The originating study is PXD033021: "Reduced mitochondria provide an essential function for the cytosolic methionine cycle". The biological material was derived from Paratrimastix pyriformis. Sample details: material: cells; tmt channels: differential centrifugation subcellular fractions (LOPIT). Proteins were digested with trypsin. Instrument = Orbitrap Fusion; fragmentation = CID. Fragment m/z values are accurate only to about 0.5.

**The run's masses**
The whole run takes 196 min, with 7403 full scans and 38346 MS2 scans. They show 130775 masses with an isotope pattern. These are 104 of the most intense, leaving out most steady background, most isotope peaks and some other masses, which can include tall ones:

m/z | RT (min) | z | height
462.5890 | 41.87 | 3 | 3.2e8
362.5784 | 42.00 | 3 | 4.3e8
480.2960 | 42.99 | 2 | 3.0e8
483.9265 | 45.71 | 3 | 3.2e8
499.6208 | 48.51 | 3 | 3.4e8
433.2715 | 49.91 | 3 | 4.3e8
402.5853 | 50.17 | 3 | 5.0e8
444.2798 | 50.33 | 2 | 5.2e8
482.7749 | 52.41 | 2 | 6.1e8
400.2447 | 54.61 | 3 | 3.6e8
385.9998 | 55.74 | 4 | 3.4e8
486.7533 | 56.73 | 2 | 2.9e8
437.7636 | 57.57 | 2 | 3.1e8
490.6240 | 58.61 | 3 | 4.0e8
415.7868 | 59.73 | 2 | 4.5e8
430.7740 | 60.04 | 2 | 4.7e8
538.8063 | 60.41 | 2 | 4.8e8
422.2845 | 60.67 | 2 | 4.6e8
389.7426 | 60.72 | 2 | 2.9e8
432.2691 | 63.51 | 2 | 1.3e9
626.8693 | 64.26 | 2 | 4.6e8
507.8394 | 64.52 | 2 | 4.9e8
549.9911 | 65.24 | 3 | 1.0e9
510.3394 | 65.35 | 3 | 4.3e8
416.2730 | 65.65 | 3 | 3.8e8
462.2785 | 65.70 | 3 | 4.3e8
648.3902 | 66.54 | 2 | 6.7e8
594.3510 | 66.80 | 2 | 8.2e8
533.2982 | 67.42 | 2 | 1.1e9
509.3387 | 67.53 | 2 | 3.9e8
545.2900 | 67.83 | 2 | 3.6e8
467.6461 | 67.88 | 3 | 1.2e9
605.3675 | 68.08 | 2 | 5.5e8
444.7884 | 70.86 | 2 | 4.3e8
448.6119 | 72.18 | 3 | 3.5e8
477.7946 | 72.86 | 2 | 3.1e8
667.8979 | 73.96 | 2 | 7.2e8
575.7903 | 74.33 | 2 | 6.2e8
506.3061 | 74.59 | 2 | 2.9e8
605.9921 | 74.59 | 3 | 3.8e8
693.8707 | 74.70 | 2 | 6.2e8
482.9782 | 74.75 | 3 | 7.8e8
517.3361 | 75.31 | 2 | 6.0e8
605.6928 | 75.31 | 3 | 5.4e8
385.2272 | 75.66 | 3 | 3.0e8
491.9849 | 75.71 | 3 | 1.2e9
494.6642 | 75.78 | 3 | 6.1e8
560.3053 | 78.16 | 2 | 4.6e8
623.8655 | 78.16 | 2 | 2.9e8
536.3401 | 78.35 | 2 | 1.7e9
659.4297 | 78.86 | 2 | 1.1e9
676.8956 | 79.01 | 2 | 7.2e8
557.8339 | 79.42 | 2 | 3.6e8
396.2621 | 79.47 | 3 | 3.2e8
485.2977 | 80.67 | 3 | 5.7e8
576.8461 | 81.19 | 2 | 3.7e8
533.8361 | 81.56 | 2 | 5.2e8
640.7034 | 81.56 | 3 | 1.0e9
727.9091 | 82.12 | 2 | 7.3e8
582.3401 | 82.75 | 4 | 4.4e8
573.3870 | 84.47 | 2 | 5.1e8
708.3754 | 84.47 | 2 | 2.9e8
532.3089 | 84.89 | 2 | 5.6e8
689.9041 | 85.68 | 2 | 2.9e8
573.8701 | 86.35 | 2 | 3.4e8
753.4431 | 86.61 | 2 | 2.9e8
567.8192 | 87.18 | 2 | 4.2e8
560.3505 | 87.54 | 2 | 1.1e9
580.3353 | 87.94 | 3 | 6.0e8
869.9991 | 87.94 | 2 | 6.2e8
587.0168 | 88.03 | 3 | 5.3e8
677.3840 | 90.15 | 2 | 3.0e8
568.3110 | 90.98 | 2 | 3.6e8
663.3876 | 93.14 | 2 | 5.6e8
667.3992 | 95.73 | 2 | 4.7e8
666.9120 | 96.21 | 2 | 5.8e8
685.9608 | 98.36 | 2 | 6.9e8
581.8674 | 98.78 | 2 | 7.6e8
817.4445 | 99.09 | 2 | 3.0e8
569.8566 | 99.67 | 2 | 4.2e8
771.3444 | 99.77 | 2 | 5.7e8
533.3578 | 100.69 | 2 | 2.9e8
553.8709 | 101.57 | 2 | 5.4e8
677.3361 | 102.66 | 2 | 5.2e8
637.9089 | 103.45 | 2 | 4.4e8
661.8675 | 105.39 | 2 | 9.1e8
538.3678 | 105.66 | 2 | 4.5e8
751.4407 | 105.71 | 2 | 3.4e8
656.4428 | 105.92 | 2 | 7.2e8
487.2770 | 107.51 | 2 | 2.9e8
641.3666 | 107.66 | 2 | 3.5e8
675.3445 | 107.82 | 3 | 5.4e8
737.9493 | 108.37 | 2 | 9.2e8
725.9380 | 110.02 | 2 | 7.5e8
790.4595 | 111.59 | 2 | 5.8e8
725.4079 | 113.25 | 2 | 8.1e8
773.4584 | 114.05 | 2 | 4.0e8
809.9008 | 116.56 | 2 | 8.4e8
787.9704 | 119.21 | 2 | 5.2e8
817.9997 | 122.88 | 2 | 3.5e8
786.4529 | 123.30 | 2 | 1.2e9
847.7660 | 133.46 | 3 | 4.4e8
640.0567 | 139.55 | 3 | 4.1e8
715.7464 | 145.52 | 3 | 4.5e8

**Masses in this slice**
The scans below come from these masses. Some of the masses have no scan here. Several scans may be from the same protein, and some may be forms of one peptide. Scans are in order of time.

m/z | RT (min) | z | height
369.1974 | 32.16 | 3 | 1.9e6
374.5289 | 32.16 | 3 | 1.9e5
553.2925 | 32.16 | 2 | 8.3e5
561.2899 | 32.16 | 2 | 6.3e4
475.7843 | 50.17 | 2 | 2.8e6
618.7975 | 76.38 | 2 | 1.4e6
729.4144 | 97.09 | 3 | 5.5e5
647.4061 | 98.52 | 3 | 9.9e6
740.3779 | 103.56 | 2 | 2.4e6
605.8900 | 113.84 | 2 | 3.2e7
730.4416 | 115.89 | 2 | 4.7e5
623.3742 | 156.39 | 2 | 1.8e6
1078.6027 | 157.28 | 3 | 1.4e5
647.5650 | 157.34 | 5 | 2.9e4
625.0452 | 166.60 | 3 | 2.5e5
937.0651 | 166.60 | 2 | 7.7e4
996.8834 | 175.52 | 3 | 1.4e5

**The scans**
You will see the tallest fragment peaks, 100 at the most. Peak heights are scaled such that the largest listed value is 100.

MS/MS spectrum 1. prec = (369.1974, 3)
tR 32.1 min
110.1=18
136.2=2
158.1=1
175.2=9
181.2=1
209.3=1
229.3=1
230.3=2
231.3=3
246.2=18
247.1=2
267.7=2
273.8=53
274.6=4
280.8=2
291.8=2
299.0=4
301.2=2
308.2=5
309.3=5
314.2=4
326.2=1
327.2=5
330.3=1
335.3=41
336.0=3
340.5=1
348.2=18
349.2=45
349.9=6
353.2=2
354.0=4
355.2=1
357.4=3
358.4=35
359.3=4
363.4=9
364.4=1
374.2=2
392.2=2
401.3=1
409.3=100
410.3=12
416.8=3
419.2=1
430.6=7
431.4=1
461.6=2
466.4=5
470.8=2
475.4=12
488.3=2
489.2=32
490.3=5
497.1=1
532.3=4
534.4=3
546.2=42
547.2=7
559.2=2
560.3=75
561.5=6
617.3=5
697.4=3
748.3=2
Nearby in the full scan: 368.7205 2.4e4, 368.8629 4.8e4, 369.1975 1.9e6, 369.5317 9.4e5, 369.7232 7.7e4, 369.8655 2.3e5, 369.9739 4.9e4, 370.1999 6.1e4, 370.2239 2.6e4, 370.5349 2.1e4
What each peak is: 175.2 -> y1 +R, 246.2 -> y2 +A, 409.3 -> y3 +Y, 546.2 -> y4 +H, 273.8 -> y4++, 617.3 -> y5 +A, 309.3 -> y5++, 748.3 -> y6 +M, 358.4 -> b1 +(+229.16)-Q, 489.2 -> b2 +M, 560.3 -> b3 +A, 697.4 -> b4 +H, 349.2 -> b4++, 466.4 -> b6++ +YA, 392.2 -> y3-NH3, 532.3 -> a3, 363.4 -> prec-H2O+++, 110.1 -> Imm-H, 136.2 -> Imm-Y, 359.3 -> b1 iso1, 410.3 -> y3 iso1, 490.3 -> b2 iso1, 547.2 -> y4 iso1, 561.5 -> b3 iso1
Call: (+229.16)-QMAHYAR - 99%
Source protein: Glycine--tRNA ligase 1 (PAPYR_6672, A0ABQ8UJW9)

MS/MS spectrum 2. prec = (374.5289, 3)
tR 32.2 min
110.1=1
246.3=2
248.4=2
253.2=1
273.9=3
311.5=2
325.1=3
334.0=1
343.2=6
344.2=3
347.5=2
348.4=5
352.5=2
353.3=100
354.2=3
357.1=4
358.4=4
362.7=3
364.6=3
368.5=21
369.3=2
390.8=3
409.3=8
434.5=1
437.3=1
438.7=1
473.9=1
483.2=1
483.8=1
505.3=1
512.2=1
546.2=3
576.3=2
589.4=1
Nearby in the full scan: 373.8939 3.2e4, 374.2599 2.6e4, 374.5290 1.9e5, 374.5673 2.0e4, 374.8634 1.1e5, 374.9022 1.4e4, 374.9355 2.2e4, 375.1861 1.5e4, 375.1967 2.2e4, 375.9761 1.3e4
Against scan 1, the neutral mass is about 15.99 Da heavier. The peaks in common include scan 1's b1, y3, y4 and y4++. Moved by the same mass, divided by the ion's charge: that scan's b4++ to 357.1.
What each peak is: 409.3 -> y3 +YAR, 546.2 -> y4 +H, 273.9 -> y4++, 358.4 -> b1 +(+229.16)-Q, 357.1 -> b4++ +M(+15.99)AH, 348.4 -> b4-H2O++, 368.5 -> prec-H2O+++
Call: (+229.16)-QM(+15.99)AHYAR - 99%
Source protein: Glycine--tRNA ligase 1 (PAPYR_6672, A0ABQ8UJW9)

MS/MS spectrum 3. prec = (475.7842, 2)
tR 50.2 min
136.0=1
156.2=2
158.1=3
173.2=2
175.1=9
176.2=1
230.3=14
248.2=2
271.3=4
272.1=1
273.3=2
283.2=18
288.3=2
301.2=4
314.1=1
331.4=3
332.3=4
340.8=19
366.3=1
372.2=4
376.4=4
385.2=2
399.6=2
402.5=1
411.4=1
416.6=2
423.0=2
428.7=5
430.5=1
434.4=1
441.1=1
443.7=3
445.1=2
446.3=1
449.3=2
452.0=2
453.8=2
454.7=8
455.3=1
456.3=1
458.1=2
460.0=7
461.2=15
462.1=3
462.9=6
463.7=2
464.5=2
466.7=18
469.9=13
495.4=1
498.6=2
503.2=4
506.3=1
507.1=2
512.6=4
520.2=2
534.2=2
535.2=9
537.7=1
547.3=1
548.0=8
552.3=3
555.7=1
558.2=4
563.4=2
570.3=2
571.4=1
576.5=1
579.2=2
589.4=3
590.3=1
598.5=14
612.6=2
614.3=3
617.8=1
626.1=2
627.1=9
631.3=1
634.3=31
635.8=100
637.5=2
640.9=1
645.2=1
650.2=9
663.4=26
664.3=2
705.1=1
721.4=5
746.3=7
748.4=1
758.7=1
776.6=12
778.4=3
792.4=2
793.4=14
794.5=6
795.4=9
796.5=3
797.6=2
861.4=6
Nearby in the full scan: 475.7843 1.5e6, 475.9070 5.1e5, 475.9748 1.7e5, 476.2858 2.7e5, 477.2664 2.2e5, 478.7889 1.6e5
What each peak is: -
Call: unidentified

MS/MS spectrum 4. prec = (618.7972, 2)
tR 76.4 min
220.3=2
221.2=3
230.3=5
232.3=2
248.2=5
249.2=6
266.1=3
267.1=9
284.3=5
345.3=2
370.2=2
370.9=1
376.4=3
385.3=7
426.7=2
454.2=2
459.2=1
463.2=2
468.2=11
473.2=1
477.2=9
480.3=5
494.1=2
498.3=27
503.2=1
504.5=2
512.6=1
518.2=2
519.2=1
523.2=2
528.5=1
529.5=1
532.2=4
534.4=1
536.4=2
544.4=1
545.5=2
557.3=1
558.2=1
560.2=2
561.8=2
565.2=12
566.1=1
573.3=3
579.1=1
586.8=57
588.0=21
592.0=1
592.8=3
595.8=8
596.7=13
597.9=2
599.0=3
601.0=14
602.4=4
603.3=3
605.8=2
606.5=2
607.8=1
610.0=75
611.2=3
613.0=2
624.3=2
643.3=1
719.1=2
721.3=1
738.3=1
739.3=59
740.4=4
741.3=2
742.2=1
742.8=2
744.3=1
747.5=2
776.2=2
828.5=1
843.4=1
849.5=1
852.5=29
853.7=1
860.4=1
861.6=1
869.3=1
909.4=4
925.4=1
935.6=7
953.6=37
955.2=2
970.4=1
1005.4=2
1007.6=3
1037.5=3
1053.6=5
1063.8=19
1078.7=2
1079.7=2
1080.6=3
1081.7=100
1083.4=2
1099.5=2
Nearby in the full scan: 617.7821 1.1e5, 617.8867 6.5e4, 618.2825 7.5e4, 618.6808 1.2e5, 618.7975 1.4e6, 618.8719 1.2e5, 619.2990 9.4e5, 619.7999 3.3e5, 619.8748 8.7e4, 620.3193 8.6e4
What each peak is: 284.3 -> y2 +QH, 385.3 -> y3 +T, 498.3 -> y4 +L, 477.2 -> b2 +(+229.16)-SC(+57.02), 624.3 -> b3 +F, 739.3 -> b4 +D, 852.5 -> b5 +L, 953.6 -> b6 +T, 1081.7 -> b7 +Q, 266.1 -> y2-H2O, 267.1 -> y2-NH3, 480.3 -> y4-H2O, 935.6 -> b6-H2O, 1063.8 -> b7-H2O, 1053.6 -> a7, 610.0 -> prec-H2O++, 740.4 -> b4 iso1, 853.7 -> b5 iso1
Call: (+229.16)-SC(+57.02)FDLTQH - 99%
Source protein: Glycine--tRNA ligase 1 (PAPYR_6672, A0ABQ8UJW9)

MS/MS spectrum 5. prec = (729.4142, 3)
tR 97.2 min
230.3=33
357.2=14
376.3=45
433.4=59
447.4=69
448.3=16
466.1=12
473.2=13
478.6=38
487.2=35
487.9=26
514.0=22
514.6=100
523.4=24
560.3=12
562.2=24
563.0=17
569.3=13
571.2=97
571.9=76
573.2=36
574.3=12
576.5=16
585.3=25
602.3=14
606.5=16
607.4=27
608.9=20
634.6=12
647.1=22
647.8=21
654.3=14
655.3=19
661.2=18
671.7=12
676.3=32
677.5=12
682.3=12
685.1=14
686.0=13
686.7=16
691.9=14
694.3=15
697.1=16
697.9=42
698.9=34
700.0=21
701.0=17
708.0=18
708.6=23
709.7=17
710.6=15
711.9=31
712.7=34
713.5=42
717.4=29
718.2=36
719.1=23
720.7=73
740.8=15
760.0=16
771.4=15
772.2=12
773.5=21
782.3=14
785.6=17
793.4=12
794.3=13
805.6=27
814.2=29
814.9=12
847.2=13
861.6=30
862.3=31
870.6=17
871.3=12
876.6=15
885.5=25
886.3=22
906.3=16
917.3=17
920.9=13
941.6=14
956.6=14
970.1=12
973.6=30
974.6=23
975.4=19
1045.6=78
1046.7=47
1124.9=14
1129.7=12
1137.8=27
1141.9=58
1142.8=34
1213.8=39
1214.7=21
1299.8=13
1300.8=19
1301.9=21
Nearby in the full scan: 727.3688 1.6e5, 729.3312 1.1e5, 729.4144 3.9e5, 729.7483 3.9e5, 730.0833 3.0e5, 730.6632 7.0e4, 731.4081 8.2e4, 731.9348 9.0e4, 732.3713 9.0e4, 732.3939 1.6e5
What each peak is: 376.3 -> y1 +K(+229.16), 447.4 -> y2 +A, 876.6 -> y6, 973.6 -> y7 +P, 1141.9 -> y9 +PA, 713.5 -> b4, 1045.6 -> b7 +C(+57.02)TA, 1213.8 -> b9 +PA, 814.2 -> b13++, 870.6 -> b14++ +L, 647.1 -> b10-H2O++, 861.6 -> b14-H2O++, 956.6 -> b6-H2O or y7-NH3, 448.3 -> y2 iso1, 1046.7 -> b7 iso1, 1142.8 -> y9 iso1, 1214.7 -> b9 iso1
Call: (+229.16)-EIIQC(+57.02)TAPAPSQTLAK(+229.16) - 99%
Source protein: Primary ciliary dyskinesia protein 1 (PAPYR_4220, A0ABQ8UKS9)

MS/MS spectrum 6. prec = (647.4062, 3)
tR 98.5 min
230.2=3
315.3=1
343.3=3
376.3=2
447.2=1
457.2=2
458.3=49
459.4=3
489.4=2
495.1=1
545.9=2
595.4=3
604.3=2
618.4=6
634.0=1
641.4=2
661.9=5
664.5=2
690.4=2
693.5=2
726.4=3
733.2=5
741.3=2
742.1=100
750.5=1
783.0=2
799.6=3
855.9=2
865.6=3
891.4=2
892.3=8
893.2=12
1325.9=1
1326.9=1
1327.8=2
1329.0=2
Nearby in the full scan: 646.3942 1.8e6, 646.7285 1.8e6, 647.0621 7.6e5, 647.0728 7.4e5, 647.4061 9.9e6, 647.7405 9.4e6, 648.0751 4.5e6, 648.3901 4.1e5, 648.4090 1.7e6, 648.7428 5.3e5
What each peak is: 376.3 -> y1 +K(+229.16), 489.4 -> y2 +L, 618.4 -> y3 +E, 693.5 -> y8++, 742.1 -> y9++ +P, 799.6 -> y10++ +D, 343.3 -> b1 +(+229.16)-L, 458.3 -> b2 +D, 604.3 -> b7++, 661.9 -> b8++ +D, 726.4 -> b9++ +E, 733.2 -> y9-H2O++, 459.4 -> b2 iso1
Call: (+229.16)-LDPPVVK(+229.16)DELK(+229.16) - 99%
Source protein: Glycine--tRNA ligase 1 (PAPYR_6672, A0ABQ8UJW9)

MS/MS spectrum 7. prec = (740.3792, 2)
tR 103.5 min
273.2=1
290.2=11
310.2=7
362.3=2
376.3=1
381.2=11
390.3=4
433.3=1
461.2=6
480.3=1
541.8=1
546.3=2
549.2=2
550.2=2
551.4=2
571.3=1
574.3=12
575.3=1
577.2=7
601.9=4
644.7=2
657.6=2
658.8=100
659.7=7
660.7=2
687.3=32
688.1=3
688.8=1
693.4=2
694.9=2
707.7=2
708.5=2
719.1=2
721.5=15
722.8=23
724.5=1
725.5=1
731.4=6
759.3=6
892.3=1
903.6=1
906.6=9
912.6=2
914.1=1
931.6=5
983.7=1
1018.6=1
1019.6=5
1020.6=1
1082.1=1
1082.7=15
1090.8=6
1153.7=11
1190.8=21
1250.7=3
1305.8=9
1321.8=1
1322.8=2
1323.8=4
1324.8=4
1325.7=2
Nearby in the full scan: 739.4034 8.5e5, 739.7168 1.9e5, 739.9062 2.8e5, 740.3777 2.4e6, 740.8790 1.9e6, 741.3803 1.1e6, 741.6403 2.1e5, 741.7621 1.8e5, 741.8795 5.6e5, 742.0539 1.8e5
What each peak is: 290.2 -> y2 +DR, 759.3 -> y7, 906.6 -> y8 +F, 1019.6 -> y9 +I, 1090.8 -> y10 +A, 390.3 -> b1 +(+229.16)-C(+57.02), 461.2 -> b2 +A, 574.3 -> b3 +I, 721.5 -> b4 +F, 931.6 -> b6 +PL, 1190.8 -> b9 +SGD, 1305.8 -> b10 +D, 362.3 -> a1, 546.3 -> a3, 731.4 -> prec-H2O++, 575.3 -> b3 iso1, 1020.6 -> y9 iso1
Call: (+229.16)-C(+57.02)AIFPLSGDDR - 99%
Source protein: Glycine--tRNA ligase 1 (PAPYR_6672, A0ABQ8UJW9)

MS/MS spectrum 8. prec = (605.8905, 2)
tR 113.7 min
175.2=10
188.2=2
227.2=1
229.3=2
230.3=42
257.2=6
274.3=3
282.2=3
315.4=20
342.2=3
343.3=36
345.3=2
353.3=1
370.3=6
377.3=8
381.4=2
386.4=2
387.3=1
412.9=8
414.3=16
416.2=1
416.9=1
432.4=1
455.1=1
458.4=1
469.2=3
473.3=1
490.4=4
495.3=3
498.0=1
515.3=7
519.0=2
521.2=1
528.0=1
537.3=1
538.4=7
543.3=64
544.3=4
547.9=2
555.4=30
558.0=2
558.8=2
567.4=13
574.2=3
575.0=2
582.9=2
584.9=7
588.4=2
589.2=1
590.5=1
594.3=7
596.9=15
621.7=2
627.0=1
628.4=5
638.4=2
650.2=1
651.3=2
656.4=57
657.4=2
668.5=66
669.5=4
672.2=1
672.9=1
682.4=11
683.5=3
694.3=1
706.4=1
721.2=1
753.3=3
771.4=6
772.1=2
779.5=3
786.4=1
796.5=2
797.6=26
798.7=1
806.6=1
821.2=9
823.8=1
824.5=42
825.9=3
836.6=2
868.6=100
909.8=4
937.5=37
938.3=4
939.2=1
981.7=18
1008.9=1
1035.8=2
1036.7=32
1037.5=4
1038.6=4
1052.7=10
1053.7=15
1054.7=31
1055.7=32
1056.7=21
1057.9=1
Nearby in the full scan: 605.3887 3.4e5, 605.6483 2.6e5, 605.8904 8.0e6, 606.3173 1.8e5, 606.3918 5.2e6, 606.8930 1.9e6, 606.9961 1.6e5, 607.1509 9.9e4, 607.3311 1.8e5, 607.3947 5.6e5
What each peak is: 175.2 -> y1 +R, 274.3 -> y2 +V, 555.4 -> y5 +PAL, 668.5 -> y6 +L, 797.6 -> y7 +E, 868.6 -> y8 +A, 343.3 -> b1 +(+229.16)-I, 414.3 -> b2 +A, 543.3 -> b3 +E, 656.4 -> b4 +L, 824.5 -> b6 +PA, 937.5 -> b7 +L, 1036.7 -> b8 +V, 257.2 -> y2-NH3, 370.3 -> y3-NH3, 538.4 -> y5-NH3, 779.5 -> y7-H2O, 315.4 -> a1, 386.4 -> a2, 515.3 -> a3, 628.4 -> a4, 596.9 -> prec-H2O++, 544.3 -> b3 iso1, 657.4 -> b4 iso1, 669.5 -> y6 iso1, 798.7 -> y7 iso1, 1037.5 -> b8 iso1
Call: (+229.16)-IAELPALVR - 99%
Source protein: Glycine--tRNA ligase 1 (PAPYR_6672, A0ABQ8UJW9)

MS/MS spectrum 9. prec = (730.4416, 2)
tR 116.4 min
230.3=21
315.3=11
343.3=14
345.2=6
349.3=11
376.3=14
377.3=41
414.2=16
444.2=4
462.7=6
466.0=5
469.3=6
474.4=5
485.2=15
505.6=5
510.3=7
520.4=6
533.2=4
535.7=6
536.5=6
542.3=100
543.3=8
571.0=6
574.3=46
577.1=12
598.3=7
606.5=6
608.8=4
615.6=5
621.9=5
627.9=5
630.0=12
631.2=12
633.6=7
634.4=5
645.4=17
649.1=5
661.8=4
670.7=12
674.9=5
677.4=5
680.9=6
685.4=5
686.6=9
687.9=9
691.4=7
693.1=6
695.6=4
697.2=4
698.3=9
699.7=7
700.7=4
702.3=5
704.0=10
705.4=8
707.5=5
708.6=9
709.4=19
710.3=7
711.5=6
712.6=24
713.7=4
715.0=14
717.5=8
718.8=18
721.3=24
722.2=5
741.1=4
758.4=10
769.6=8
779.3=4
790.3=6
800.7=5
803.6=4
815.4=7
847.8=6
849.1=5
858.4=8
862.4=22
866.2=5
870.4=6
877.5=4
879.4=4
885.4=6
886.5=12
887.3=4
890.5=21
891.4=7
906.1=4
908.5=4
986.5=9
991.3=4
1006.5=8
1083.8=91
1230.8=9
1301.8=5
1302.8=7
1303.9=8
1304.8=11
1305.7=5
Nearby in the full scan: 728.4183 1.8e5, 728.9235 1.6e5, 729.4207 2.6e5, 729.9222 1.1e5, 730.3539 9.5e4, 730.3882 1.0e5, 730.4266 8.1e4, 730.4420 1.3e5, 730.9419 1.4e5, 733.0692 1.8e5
What each peak is: 376.3 -> y1 +K(+229.16), 574.3 -> y3 +PT, 645.4 -> y4 +A, 758.4 -> y5 +L, 986.5 -> y7 +PM, 1083.8 -> y8 +P, 542.3 -> y8++, 377.3 -> b1 +(+229.16)-F, 474.4 -> b2 +P, 815.4 -> b5 +PML, 886.5 -> b6 +A, 349.3 -> a1, 721.3 -> prec-H2O++
Call: (+229.16)-FPPMLAPTK(+229.16) - 98%
Source protein: Glycine--tRNA ligase 1 (PAPYR_6672, A0ABQ8UJW9)

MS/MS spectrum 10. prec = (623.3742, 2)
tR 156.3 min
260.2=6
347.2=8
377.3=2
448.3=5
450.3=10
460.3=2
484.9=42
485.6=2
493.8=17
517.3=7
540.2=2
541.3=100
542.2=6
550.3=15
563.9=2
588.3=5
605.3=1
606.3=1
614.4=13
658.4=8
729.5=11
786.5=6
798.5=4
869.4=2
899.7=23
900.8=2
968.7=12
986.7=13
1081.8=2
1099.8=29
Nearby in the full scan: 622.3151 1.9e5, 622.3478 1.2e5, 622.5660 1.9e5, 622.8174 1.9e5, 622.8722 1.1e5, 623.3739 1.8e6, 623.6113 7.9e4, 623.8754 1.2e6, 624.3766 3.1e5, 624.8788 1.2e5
What each peak is: 260.2 -> y2 +LQ, 347.2 -> y3 +S, 460.3 -> y4 +L, 588.3 -> y6 +AG, 798.5 -> y8 +PL, 377.3 -> b1 +(+229.16)-F, 448.3 -> b2 +A, 658.4 -> b4 +PL, 729.5 -> b5 +A, 786.5 -> b6 +G, 899.7 -> b7 +L, 986.7 -> b8 +S, 1099.8 -> b9 +L, 968.7 -> b8-H2O, 614.4 -> prec-H2O++, 900.8 -> b7 iso1
Call: (+229.16)-FAPLAGLSLQ - 99%
Source protein: Glycine--tRNA ligase 1 (PAPYR_6672, A0ABQ8UJW9)

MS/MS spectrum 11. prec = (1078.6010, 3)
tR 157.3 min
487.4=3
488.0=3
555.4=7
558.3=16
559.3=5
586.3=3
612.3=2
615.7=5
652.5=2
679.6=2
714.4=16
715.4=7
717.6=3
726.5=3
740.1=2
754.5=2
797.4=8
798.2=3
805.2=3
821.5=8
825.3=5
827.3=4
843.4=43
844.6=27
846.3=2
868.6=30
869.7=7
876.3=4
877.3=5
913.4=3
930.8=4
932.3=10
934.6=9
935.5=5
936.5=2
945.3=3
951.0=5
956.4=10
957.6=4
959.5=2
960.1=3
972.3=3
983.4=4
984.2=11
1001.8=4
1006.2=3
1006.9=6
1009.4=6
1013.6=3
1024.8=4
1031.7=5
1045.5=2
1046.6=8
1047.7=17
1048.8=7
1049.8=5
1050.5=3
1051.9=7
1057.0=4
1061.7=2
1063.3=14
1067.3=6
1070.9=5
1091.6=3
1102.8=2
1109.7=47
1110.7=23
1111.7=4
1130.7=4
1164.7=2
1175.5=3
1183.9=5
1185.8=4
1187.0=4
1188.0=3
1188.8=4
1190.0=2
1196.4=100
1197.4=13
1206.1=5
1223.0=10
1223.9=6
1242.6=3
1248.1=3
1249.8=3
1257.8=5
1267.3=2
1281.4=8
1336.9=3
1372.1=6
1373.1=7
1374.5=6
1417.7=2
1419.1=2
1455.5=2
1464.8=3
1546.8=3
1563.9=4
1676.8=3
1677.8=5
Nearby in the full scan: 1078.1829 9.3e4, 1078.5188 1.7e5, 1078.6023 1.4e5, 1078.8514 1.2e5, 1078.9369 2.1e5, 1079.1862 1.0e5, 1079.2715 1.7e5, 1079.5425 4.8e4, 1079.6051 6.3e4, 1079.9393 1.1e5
What each peak is: 652.5 -> y3 +EFK(+229.16), 1109.7 -> y7, 1464.8 -> y10 +ELL, 1563.9 -> y11 +V, 932.3 -> y14++ +PTT, 487.4 -> b3 +(+229.16)-DAA, 558.3 -> b4 +A, 726.5 -> b6 +PA, 797.4 -> b7 +A, 868.6 -> b8 +A, 1063.3 -> b20++, 559.3 -> b4 iso1, 869.7 -> b8 iso1, 1110.7 -> y7 iso1
Call: (+229.16)-DAAAPAAAPLPPVPTTVELLPNM(+15.99)VEFK(+229.16) - 90%
Source protein: Glycine--tRNA ligase 1 (PAPYR_6672, A0ABQ8UJW9)

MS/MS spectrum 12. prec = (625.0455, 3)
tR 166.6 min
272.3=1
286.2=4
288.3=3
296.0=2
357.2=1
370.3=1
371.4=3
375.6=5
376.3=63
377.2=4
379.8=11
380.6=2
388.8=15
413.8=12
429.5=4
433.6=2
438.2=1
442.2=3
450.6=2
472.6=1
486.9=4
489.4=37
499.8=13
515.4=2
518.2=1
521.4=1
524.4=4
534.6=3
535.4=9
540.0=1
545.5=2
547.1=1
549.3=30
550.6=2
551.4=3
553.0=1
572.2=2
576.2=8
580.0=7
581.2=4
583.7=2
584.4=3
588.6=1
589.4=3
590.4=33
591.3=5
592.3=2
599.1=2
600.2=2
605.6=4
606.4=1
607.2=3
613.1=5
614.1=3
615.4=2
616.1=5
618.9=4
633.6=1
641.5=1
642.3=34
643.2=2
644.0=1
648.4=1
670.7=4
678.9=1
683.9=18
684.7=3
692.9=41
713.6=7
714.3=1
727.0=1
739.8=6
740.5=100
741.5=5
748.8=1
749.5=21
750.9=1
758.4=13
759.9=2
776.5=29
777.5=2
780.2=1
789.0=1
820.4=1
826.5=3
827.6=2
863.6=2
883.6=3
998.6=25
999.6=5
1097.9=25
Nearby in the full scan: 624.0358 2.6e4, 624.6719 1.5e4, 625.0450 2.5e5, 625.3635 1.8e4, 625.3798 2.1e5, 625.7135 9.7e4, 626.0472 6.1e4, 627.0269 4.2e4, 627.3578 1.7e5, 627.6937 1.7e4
What each peak is: 376.3 -> y1 +K(+229.16), 489.4 -> y2 +L, 590.4 -> y3 +T, 776.5 -> y4 +W, 388.8 -> y4++, 524.4 -> y7++ +GDV, 713.6 -> b4, 826.5 -> b5 +L, 413.8 -> b5++, 883.6 -> b6 +G, 998.6 -> b7 +D, 499.8 -> b7++, 1097.9 -> b8 +V, 549.3 -> b8++, 642.3 -> b9++ +W, 692.9 -> b10++ +T, 749.5 -> b11++ +L, 758.4 -> y4-H2O, 683.9 -> b10-H2O++, 740.5 -> b11-H2O++, 377.2 -> y1 iso1, 591.3 -> y3 iso1, 777.5 -> y4 iso1, 827.6 -> b5 iso1, 999.6 -> b7 iso1
Call: (+229.16)-LEQILGDVWTLK(+229.16) - 99%
Source protein: Primary ciliary dyskinesia protein 1 (PAPYR_4220, A0ABQ8UKS9)

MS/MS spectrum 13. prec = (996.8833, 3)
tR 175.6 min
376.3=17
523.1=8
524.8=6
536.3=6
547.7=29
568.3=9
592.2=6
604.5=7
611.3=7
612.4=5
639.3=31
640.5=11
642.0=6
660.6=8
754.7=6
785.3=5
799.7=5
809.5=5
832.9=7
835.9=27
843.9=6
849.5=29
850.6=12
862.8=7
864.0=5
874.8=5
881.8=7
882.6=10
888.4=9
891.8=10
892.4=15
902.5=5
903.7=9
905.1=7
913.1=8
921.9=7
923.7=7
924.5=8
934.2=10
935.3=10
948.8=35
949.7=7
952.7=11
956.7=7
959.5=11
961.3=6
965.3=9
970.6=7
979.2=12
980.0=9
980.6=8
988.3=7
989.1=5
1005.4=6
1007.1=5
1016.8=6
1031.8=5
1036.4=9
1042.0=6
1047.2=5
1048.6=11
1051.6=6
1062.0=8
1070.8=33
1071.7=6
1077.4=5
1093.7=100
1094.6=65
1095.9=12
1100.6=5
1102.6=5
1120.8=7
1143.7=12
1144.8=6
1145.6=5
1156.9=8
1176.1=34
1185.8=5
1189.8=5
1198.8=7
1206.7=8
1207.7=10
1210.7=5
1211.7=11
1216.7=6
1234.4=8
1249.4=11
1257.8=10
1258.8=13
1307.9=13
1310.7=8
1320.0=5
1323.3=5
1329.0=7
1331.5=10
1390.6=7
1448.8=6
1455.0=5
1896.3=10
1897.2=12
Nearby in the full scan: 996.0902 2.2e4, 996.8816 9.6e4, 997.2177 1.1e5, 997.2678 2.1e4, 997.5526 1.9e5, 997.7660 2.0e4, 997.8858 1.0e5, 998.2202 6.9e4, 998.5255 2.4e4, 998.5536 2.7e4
What each peak is: 376.3 -> y1 +K(+229.16), 882.6 -> y5, 1093.7 -> y7 +PN, 547.7 -> y7++, 1206.7 -> y8 +L, 660.6 -> y9++ +L, 1448.8 -> y10 +E, 1070.8 -> y17++, 1176.1 -> y19++ +PL, 568.3 -> b7, 639.3 -> b8 +A, 849.5 -> b10 +PL, 835.9 -> b18++, 892.4 -> b19++ +L, 1896.3 -> b20 +L, 948.8 -> b20++, 1211.7 -> y20++ or a14, 640.5 -> b8 iso1, 850.6 -> b10 iso1, 1094.6 -> y7 iso1, 1897.2 -> b20 iso1
Call: DAAAPAAAPLPPVPTTVELLPNMVEFK(+229.16) - 90%
Source protein: Glycine--tRNA ligase 1 (PAPYR_6672, A0ABQ8UJW9)

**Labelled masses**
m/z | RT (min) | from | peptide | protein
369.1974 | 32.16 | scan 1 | (+229.16)-QMAHYAR | Glycine--tRNA ligase 1 (A0ABQ8UJW9)
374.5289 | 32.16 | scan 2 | (+229.16)-QM(+15.99)AHYAR | Glycine--tRNA ligase 1 (A0ABQ8UJW9)
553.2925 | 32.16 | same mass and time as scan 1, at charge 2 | (+229.16)-QMAHYAR | Glycine--tRNA ligase 1 (A0ABQ8UJW9)
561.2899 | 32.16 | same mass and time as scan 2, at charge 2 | (+229.16)-QM(+15.99)AHYAR | Glycine--tRNA ligase 1 (A0ABQ8UJW9)
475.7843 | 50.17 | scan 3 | unknown | -
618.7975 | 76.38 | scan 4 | (+229.16)-SC(+57.02)FDLTQH | Glycine--tRNA ligase 1 (A0ABQ8UJW9)
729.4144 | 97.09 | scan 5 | (+229.16)-EIIQC(+57.02)TAPAPSQTLAK(+229.16) | Primary ciliary dyskinesia protein 1 (A0ABQ8UKS9)
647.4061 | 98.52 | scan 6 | (+229.16)-LDPPVVK(+229.16)DELK(+229.16) | Glycine--tRNA ligase 1 (A0ABQ8UJW9)
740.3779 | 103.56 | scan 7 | (+229.16)-C(+57.02)AIFPLSGDDR | Glycine--tRNA ligase 1 (A0ABQ8UJW9)
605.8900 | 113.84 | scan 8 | (+229.16)-IAELPALVR | Glycine--tRNA ligase 1 (A0ABQ8UJW9)
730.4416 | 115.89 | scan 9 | (+229.16)-FPPMLAPTK(+229.16) | Glycine--tRNA ligase 1 (A0ABQ8UJW9)
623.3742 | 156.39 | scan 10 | (+229.16)-FAPLAGLSLQ | Glycine--tRNA ligase 1 (A0ABQ8UJW9)
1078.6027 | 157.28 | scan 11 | (+229.16)-DAAAPAAAPLPPVPTTVELLPNM(+15.99)VEFK(+229.16) | Glycine--tRNA ligase 1 (A0ABQ8UJW9)
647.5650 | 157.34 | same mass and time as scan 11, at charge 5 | (+229.16)-DAAAPAAAPLPPVPTTVELLPNM(+15.99)VEFK(+229.16) | Glycine--tRNA ligase 1 (A0ABQ8UJW9)
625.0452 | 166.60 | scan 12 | (+229.16)-LEQILGDVWTLK(+229.16) | Primary ciliary dyskinesia protein 1 (A0ABQ8UKS9)
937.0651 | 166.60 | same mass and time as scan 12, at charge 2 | (+229.16)-LEQILGDVWTLK(+229.16) | Primary ciliary dyskinesia protein 1 (A0ABQ8UKS9)
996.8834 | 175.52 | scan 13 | DAAAPAAAPLPPVPTTVELLPNMVEFK(+229.16) | Glycine--tRNA ligase 1 (A0ABQ8UJW9)

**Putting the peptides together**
- Scans 1, 2, 4, 6, 7, 8, 9, 10, 11 and 13: 8 peptides of Glycine--tRNA ligase 1 (PAPYR_6672, A0ABQ8UJW9). These scans cover residues 80-89, 138-144, 167-174, 188-198, 270-296, 344-363 and 439-447 of its 473 residues.
- Scans 5 and 12: 2 peptides of Primary ciliary dyskinesia protein 1 (PAPYR_4220, A0ABQ8UKS9). These scans cover residues 151-166 and 1537-1548 of its 1956 residues.